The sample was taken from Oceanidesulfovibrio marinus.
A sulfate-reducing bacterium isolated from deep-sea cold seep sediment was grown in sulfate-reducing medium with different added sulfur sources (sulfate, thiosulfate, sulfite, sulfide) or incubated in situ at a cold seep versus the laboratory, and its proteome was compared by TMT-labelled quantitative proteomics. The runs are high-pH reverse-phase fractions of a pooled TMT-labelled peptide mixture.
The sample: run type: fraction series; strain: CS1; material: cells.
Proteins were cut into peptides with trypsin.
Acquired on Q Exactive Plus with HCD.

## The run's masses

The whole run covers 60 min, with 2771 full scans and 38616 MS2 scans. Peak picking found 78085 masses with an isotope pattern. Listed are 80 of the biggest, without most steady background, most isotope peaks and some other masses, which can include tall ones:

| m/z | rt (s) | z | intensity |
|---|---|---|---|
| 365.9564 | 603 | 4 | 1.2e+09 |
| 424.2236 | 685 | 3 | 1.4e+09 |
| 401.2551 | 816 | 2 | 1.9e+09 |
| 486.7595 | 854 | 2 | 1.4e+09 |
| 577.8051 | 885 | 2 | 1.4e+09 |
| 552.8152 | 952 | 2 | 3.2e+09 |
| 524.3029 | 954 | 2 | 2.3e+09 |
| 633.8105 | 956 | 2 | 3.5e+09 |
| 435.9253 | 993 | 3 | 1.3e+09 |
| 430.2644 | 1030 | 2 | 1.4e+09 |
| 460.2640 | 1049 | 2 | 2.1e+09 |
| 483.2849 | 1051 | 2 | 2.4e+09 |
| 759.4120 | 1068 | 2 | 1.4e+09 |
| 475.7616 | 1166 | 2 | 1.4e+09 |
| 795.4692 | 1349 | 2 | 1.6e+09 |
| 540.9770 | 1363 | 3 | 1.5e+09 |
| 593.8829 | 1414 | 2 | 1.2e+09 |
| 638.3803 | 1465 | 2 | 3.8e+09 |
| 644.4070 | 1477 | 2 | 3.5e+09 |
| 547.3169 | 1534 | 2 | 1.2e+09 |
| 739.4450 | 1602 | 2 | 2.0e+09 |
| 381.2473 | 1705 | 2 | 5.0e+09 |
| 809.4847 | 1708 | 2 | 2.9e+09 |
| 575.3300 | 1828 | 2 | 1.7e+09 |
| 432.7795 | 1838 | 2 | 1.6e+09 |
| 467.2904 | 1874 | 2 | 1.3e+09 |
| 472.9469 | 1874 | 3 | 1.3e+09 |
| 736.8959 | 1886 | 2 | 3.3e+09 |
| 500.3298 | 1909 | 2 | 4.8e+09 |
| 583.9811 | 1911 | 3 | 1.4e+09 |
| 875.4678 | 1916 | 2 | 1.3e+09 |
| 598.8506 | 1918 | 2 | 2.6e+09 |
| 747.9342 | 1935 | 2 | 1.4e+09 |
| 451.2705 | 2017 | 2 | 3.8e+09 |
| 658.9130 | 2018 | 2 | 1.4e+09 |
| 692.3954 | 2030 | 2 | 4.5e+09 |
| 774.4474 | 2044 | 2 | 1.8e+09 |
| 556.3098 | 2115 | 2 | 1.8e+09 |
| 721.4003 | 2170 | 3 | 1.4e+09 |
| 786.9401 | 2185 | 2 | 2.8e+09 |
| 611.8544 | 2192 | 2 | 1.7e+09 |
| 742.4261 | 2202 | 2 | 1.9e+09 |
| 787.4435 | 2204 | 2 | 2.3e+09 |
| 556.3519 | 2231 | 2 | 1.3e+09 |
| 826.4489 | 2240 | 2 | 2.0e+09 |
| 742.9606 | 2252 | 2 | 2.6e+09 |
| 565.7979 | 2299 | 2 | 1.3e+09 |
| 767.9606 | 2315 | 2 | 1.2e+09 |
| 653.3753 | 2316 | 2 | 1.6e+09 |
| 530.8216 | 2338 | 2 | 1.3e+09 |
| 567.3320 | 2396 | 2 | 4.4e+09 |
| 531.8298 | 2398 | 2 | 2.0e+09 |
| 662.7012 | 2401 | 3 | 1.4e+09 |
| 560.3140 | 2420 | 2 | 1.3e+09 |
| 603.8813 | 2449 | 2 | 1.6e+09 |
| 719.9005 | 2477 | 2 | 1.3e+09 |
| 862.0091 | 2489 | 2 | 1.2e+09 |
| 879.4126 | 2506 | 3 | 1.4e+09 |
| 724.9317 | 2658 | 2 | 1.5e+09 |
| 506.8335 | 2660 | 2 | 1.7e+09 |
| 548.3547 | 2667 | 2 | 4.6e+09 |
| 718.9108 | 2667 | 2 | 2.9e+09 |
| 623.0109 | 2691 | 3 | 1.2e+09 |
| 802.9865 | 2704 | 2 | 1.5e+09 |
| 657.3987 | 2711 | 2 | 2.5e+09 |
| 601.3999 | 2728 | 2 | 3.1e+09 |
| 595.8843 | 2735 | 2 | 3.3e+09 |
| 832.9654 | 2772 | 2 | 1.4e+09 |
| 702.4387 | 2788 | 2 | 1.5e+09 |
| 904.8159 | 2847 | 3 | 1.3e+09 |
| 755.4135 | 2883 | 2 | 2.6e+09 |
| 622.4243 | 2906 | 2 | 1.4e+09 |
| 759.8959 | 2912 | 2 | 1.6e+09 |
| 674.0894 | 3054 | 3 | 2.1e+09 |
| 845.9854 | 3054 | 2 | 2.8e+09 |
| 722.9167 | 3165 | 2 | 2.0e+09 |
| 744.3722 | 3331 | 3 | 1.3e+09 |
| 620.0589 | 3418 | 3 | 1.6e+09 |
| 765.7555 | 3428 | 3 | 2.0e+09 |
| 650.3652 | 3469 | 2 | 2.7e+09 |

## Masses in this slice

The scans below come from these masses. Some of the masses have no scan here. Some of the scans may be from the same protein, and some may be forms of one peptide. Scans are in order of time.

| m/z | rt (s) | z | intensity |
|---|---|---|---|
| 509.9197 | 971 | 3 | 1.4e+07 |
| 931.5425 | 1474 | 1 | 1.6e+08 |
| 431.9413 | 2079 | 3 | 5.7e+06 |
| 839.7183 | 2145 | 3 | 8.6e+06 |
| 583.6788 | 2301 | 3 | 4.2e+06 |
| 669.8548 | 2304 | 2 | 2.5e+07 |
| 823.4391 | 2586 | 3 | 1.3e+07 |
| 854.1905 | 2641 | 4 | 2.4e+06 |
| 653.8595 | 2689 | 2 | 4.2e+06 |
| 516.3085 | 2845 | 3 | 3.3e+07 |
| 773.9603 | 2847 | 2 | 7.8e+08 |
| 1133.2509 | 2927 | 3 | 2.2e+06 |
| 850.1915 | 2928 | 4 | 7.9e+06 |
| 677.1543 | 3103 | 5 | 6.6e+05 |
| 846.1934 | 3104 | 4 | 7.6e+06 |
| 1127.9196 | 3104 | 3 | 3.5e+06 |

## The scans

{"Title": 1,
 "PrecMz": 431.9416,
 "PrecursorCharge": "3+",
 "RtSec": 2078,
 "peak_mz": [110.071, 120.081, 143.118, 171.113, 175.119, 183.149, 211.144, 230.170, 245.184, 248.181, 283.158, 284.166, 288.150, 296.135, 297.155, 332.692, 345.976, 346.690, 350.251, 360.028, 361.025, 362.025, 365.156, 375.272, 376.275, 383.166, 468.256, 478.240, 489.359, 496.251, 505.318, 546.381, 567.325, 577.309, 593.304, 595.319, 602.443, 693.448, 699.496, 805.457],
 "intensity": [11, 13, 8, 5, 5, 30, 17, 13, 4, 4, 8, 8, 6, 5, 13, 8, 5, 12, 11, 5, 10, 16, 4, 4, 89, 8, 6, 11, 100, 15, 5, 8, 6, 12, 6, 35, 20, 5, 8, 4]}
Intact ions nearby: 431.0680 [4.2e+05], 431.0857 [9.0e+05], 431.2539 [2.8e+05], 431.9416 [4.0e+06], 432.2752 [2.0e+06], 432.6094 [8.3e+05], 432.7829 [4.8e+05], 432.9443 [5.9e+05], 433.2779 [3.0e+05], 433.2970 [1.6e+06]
Annotation: y1 (376.275) | y2 (489.359) | y2^2 (245.184) | y3 (602.443) | y4 (699.496) | y4^2 (350.251) | b3 (296.135) | b4 (383.166) | b5 (496.251) | b6 (595.319) | b7^2 (346.690) | b8 (805.457) | b4-H2O (365.156) | b5-H2O (478.240) | b6-H2O (577.309) | a5 (468.256) | a6 (567.325) | internal PL-CO (183.149) | internal PL (211.144) | Imm-H (110.071) | intact tag (230.170)
Peptide call: TGHSLVPLLK[+229.1629]
Conf.: 99%
Protein: Adenylosuccinate lyase (DQK91_02565, A0A6P1ZM09)

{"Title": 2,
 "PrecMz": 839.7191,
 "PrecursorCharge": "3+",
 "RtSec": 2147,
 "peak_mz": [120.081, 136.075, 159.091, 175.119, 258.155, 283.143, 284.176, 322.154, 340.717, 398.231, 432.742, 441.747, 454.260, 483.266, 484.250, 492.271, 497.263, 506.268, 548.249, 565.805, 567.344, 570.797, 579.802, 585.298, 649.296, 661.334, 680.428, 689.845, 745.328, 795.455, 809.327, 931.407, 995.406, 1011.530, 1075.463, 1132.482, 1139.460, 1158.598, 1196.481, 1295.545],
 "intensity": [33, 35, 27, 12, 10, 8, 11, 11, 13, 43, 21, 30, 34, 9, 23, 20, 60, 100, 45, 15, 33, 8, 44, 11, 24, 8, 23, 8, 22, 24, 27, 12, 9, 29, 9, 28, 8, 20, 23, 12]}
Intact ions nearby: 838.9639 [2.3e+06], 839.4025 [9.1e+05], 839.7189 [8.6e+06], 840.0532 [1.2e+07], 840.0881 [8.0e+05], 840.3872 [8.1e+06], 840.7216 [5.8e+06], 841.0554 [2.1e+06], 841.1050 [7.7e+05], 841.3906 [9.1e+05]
Annotation: y1 (175.119) | y2 (322.154) | y4 (548.249) | y5 (649.296) | y6 (809.327) | y7 (995.406) | y9 (1139.460) | y10 (1196.481) | b2 (454.260) | b3 (567.344) | b3^2 (284.176) | b4 (680.428) | b4^2 (340.717) | b5 (795.455) | b5^2 (398.231) | b6^2 (441.747) | b7 (1011.530) | b7^2 (506.268) | b8 (1158.598) | b8^2 (579.802) | b9^2 (661.334) | b10^2 (689.845) | y2-CH4SO (258.155) | y4-CH4SO (484.250) | y5-CH4SO (585.298) | y6-CH4SO (745.328) | y7-CH4SO (931.407) | y9-CH4SO (1075.463) | y10-CH4SO (1132.482) | y11-CH4SO (1295.545) | b6-H2O^2 (432.742) | b7-H2O^2 (497.263) | b8-H2O^2 (570.797) | Imm-F (120.081) | Imm-Y (136.075) | Imm-W (159.091)
Peptide call: [+229.1629]-SHIIDSEFYGGSWC[+57.0215]TPEM[+15.9949]R
Conf.: 99%
Protein: Adenylosuccinate lyase (DQK91_02565, A0A6P1ZM09)

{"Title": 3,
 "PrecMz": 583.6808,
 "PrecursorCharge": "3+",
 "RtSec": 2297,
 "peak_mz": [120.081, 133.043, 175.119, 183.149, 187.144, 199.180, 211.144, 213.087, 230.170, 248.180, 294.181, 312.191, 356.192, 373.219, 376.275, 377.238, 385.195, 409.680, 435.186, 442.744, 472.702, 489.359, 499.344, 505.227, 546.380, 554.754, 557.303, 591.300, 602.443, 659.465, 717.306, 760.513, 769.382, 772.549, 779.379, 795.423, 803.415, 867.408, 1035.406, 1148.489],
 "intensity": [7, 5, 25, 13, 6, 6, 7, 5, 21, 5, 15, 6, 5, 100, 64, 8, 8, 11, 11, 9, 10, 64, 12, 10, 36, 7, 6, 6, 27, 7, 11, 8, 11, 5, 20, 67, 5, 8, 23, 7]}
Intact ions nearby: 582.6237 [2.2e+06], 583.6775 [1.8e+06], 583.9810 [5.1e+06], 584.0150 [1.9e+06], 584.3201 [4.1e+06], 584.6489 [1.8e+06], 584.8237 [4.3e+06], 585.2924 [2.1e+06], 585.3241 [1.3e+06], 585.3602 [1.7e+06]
Annotation: y1 (376.275) | y2 (489.359) | y3 (546.380) | y4 (659.465) | y5 (760.513) | b7 (779.379) | internal PIT-H2O (294.181) | internal PIT (312.191) | intact tag (230.170)
Peptide call: THNQQGLPITLGLK[+229.1629]
Conf.: 90%
Protein: Adenylosuccinate lyase (DQK91_02565, A0A6P1ZM09)

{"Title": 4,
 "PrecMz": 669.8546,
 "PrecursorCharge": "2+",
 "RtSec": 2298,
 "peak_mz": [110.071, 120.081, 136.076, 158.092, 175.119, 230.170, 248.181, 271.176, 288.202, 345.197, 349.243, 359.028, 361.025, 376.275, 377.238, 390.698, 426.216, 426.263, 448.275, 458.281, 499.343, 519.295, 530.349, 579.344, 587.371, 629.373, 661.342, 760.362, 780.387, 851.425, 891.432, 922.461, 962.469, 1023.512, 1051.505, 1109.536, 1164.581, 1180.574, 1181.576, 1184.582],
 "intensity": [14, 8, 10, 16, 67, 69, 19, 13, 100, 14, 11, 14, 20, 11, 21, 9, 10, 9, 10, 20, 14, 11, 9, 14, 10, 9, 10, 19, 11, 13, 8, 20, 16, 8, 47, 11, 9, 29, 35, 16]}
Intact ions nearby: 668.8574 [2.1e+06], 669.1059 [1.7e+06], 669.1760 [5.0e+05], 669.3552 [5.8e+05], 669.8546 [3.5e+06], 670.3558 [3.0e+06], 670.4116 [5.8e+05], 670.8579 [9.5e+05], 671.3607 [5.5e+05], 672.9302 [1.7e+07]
Annotation: y1 (175.119) | y2 (288.202) | y7 (891.432) | y8 (962.469) | b1 (377.238) | b2 (448.275) | b4 (780.387) | b5 (851.425) | b6 (922.461) | b7 (1051.505) | b8 (1164.581) | y1-NH3 (158.092) | y2-NH3 (271.176) | y6-NH3 (760.362) | a1 (349.243) | a7 (1023.512) | precursor-NH3^2 (661.342) | Imm-F (120.081) | intact tag (230.170)
Peptide call: [+229.1629]-FANW[+31.9898]AAELR
Conf.: 90%
Protein: Adenylosuccinate lyase (DQK91_02565, A0A6P1ZM09)

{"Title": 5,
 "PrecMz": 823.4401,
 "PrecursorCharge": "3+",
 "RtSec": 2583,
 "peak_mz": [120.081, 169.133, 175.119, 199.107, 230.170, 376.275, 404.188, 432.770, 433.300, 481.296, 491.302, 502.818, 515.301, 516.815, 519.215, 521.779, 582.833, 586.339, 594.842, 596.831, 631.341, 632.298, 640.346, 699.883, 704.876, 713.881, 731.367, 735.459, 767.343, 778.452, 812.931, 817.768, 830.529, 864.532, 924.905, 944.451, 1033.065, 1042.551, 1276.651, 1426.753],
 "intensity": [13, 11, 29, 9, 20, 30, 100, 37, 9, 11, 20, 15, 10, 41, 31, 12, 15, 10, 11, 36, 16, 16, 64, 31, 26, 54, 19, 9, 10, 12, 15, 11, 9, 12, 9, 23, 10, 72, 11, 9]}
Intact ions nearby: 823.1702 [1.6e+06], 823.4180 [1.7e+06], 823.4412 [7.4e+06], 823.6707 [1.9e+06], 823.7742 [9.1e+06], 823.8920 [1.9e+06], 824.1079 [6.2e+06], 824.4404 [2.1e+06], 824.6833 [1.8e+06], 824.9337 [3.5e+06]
Annotation: y1 (175.119) | y4 (404.188) | y5 (519.215) | y6 (632.298) | y7 (731.367) | y10 (1042.551) | y10^2 (521.779) | y12 (1276.651) | b3 (864.532) | b3^2 (432.770) | b4^2 (481.296) | b5^2 (516.815) | b6^2 (596.831) | b7^2 (640.346) | b8 (1426.753) | b8^2 (713.881) | b10^2 (812.931) | b14^2 (1033.065) | b7-H2O^2 (631.341) | b8-H2O^2 (704.876) | precursor-NH3^3 (817.768) | internal PT (199.107) | Imm-F (120.081) | intact tag (230.170)
Peptide call: [+229.1629]-K[+229.1629]YNPAC[+57.0215]SFPTIVLN[+0.9840]GGDR
Conf.: 99%
Protein: Glutaredoxin family protein (DQK91_14915, A0A6P1ZF32)

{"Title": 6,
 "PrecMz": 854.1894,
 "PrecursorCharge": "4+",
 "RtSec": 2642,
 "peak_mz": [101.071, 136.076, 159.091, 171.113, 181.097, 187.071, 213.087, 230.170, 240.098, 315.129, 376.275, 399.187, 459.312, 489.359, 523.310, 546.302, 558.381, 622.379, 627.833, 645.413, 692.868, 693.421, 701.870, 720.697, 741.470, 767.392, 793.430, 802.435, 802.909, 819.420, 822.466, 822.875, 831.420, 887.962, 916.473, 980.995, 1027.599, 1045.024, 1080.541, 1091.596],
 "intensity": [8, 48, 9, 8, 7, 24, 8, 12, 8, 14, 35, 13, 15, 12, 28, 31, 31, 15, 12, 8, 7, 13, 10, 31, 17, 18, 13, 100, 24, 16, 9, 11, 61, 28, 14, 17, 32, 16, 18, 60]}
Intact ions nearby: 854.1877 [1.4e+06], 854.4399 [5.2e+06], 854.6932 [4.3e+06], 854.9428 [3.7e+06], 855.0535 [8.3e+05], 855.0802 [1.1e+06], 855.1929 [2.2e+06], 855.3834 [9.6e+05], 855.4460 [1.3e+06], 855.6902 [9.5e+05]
Annotation: y1 (376.275) | y2 (523.310) | y3 (622.379) | y4 (693.421) | y5 (822.466) | y8 (1091.596) | y8^2 (546.302) | y9^2 (627.833) | b12^2 (701.870) | b13^2 (767.392) | b14^2 (802.909) | b15^2 (831.420) | b16^2 (887.962) | b17^2 (916.473) | b18^2 (980.995) | b19^2 (1045.024) | b20^2 (1080.541) | y2-CH4SO (459.312) | y3-CH4SO (558.381) | y8-CH4SO (1027.599) | b12-H2O^2 (692.868) | internal GL (171.113) | internal GE (187.071) | internal GEQ (315.129) | internal PTAE (399.187) | Imm-Q (101.071) | Imm-Y (136.076) | intact tag (230.170)
Peptide call: [+229.1629]-VFVGM[+15.9949]LHGGTGTMAGLGEQAYPTAEAVM[+15.9949]K[+229.1629]
Conf.: 98%
Protein: Adenylosuccinate lyase (DQK91_02565, A0A6P1ZM09)

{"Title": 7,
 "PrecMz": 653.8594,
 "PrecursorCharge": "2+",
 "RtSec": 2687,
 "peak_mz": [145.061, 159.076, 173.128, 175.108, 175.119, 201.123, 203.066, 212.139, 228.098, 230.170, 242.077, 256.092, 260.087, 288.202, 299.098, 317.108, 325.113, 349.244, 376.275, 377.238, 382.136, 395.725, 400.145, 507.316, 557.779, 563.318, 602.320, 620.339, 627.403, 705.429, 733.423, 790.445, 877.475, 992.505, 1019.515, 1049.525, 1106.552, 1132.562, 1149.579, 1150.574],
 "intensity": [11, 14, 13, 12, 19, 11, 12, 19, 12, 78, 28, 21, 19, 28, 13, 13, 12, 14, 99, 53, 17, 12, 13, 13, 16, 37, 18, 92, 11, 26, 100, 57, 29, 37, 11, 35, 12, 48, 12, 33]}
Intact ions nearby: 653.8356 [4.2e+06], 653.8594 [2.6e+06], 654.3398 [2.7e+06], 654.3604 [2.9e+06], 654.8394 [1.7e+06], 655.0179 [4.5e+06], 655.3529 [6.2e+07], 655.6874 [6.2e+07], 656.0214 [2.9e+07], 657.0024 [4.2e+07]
Relative to scan 4, the neutral mass is about 31.99 Da lighter. Recurring here: that scan's b1, y1 and y2. Moved by the same mass: that scan's b7 to 1019.515.
Annotation: y1 (175.119) | y2 (288.202) | b1 (377.238) | b7 (1019.515) | a1 (349.244) | intact tag (230.170)
Peptide call: [+229.1629]-FANWAAELR
Conf.: 90%
Protein: Adenylosuccinate lyase (DQK91_02565, A0A6P1ZM09)

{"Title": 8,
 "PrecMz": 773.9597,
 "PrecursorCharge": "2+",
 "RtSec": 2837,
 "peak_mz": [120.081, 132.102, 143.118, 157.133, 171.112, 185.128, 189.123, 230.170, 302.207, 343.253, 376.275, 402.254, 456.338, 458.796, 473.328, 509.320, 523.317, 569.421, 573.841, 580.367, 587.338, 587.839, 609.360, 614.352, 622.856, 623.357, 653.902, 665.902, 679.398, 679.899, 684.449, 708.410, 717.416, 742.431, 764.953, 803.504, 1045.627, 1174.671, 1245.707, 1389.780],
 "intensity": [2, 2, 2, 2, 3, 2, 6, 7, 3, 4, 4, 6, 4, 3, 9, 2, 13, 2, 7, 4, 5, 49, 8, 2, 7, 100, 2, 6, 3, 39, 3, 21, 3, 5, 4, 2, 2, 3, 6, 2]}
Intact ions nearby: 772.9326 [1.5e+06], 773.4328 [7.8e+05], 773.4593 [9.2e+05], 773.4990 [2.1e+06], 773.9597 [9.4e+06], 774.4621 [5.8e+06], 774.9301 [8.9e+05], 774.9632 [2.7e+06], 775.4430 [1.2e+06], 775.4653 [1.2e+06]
Annotation: y1 (132.102) | y2 (189.123) | y3 (302.207) | b3 (803.504) | b5 (1045.627) | b5^2 (523.317) | b6 (1174.671) | b6^2 (587.839) | b7 (1245.707) | b7^2 (623.357) | b8^2 (679.899) | b9^2 (708.410) | y2-H2O (171.112) | b7-H2O^2 (614.352) | precursor-H2O^2 (764.953) | internal AL-CO (157.133) | internal AL (185.128) | intact tag (230.170)
Peptide call: [+229.1629]-K[+229.1629]SELEEALGL
Conf.: 99%
Protein: Glutaredoxin family protein (DQK91_14915, A0A6P1ZF32)

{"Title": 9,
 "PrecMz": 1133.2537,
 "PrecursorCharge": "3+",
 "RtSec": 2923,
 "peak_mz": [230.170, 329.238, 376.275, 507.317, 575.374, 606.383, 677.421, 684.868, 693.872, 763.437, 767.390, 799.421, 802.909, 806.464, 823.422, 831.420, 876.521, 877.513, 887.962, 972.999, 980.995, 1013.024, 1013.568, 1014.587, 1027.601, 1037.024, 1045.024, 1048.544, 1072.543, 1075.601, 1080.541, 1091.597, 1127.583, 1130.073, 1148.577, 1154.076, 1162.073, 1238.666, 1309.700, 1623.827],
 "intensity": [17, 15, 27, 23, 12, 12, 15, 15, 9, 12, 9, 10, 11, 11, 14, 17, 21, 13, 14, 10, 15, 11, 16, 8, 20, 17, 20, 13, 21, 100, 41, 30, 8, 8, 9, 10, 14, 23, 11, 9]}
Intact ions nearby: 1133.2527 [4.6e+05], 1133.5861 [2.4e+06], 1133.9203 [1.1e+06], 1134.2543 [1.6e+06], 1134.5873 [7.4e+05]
Relative to scan 6, this peptide measures about 15.99 Da lighter. Shared peaks include that scan's b13^2, b14^2, b15^2, b16^2, b18^2, b19^2, b20^2 and y1. Shifted by that mass, divided by the ion's charge: that scan's b12^2 to 693.872, y2 to 507.317, y3 to 606.383, y4 to 677.421, y5 to 806.464.
Annotation: y1 (376.275) | y2 (507.317) | y3 (606.383) | y4 (677.421) | y5 (806.464) | y8 (1075.601) | y9 (1238.666) | y10 (1309.700) | y13 (1623.827) | b1 (329.238) | b3 (575.374) | b5 (763.437) | b6 (876.521) | b12^2 (693.872) | b13^2 (767.390) | b14^2 (802.909) | b15^2 (831.420) | b16^2 (887.962) | b18^2 (980.995) | b19^2 (1045.024) | b20^2 (1080.541) | b21^2 (1162.073) | b12-H2O^2 (684.868) | precursor-NH3^3 (1127.583) | intact tag (230.170)
Peptide call: [+229.1629]-VFVGMLHGGTGTM[+15.9949]AGLGEQAYPTAEAVMK[+229.1629]
Conf.: 99%
Protein: Adenylosuccinate lyase (DQK91_02565, A0A6P1ZM09)

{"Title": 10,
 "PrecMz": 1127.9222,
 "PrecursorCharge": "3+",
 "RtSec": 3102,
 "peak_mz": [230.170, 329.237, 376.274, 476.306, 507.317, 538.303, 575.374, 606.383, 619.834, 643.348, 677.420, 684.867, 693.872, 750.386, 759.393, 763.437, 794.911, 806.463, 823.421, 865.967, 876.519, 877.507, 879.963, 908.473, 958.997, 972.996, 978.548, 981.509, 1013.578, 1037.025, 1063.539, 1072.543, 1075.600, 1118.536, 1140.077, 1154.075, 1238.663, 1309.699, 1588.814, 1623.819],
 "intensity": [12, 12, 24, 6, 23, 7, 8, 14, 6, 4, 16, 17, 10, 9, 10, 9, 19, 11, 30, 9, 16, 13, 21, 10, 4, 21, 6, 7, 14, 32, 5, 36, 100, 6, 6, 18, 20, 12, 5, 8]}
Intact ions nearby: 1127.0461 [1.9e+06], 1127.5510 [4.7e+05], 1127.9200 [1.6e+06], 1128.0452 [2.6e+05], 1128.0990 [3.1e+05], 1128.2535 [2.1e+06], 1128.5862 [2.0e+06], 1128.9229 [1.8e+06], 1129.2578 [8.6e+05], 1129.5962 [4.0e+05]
Compared with scan 9, this peptide measures about 15.99 Da lighter. Shared peaks include that scan's y2, y3, y4, y5, y8, y9, y10 and y13. Shifted by that mass, divided by the ion's charge: scan 9's b13^2 to 759.393, b14^2 to 794.911, b15^2 to 823.421, b16^2 to 879.963, b18^2 to 972.996.
Annotation: y1 (376.274) | y2 (507.317) | y3 (606.383) | y4 (677.420) | y5 (806.463) | y6 (877.507) | y7 (978.548) | y8 (1075.600) | y8^2 (538.303) | y9 (1238.663) | y9^2 (619.834) | y10 (1309.699) | y13 (1623.819) | b1 (329.237) | b2 (476.306) | b3 (575.374) | b5 (763.437) | b6 (876.519) | b7 (1013.578) | b11^2 (643.348) | b12^2 (693.872) | b13^2 (759.393) | b14 (1588.814) | b14^2 (794.911) | b15^2 (823.421) | b16^2 (879.963) | b17^2 (908.473) | b18^2 (972.996) | b19^2 (1037.025) | b20^2 (1072.543) | b21^2 (1154.075) | b12-H2O^2 (684.867) | b13-H2O^2 (750.386) | b20-H2O^2 (1063.539) | intact tag (230.170)
Peptide call: [+229.1629]-VFVGMLHGGTGTMAGLGEQAYPTAEAVMK[+229.1629]
Conf.: 99%
Protein: Adenylosuccinate lyase (DQK91_02565, A0A6P1ZM09)

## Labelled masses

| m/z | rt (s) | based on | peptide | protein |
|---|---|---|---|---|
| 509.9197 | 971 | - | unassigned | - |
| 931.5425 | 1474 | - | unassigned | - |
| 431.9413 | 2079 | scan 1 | TGHSLVPLLK[+229.1629] | Adenylosuccinate lyase (A0A6P1ZM09) |
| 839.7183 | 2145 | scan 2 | [+229.1629]-SHIIDSEFYGGSWC[+57.0215]TPEM[+15.9949]R | Adenylosuccinate lyase (A0A6P1ZM09) |
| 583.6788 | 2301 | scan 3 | THNQQGLPITLGLK[+229.1629] | Adenylosuccinate lyase (A0A6P1ZM09) |
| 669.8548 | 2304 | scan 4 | [+229.1629]-FANW[+31.9898]AAELR | Adenylosuccinate lyase (A0A6P1ZM09) |
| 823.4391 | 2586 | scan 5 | [+229.1629]-K[+229.1629]YNPAC[+57.0215]SFPTIVLN[+0.9840]GGDR | Glutaredoxin family protein (A0A6P1ZF32) |
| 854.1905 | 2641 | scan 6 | [+229.1629]-VFVGM[+15.9949]LHGGTGTMAGLGEQAYPTAEAVM[+15.9949]K[+229.1629] | Adenylosuccinate lyase (A0A6P1ZM09) |
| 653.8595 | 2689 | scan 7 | [+229.1629]-FANWAAELR | Adenylosuccinate lyase (A0A6P1ZM09) |
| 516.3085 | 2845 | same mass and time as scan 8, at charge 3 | [+229.1629]-K[+229.1629]SELEEALGL | Glutaredoxin family protein (A0A6P1ZF32) |
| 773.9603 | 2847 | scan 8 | [+229.1629]-K[+229.1629]SELEEALGL | Glutaredoxin family protein (A0A6P1ZF32) |
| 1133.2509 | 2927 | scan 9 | [+229.1629]-VFVGMLHGGTGTM[+15.9949]AGLGEQAYPTAEAVMK[+229.1629] | Adenylosuccinate lyase (A0A6P1ZM09) |
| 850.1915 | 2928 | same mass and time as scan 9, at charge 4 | [+229.1629]-VFVGMLHGGTGTM[+15.9949]AGLGEQAYPTAEAVMK[+229.1629] | Adenylosuccinate lyase (A0A6P1ZM09) |
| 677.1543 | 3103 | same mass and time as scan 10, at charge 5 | [+229.1629]-VFVGMLHGGTGTMAGLGEQAYPTAEAVMK[+229.1629] | Adenylosuccinate lyase (A0A6P1ZM09) |
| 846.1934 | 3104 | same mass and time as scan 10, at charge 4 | [+229.1629]-VFVGMLHGGTGTMAGLGEQAYPTAEAVMK[+229.1629] | Adenylosuccinate lyase (A0A6P1ZM09) |
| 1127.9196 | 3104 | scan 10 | [+229.1629]-VFVGMLHGGTGTMAGLGEQAYPTAEAVMK[+229.1629] | Adenylosuccinate lyase (A0A6P1ZM09) |

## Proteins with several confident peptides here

- Scans 1, 2, 3, 4, 6, 7, 9 and 10: 5 peptides of Adenylosuccinate lyase (DQK91_02565, A0A6P1ZM09). These scans cover residues 2-20, 78-87, 153-175 and 188-216 of its 460 residues.
- Scans 5 and 8: 2 peptides of Glutaredoxin family protein (DQK91_14915, A0A6P1ZF32). These scans cover residues 59-76 and 83-92 of its 92 residues.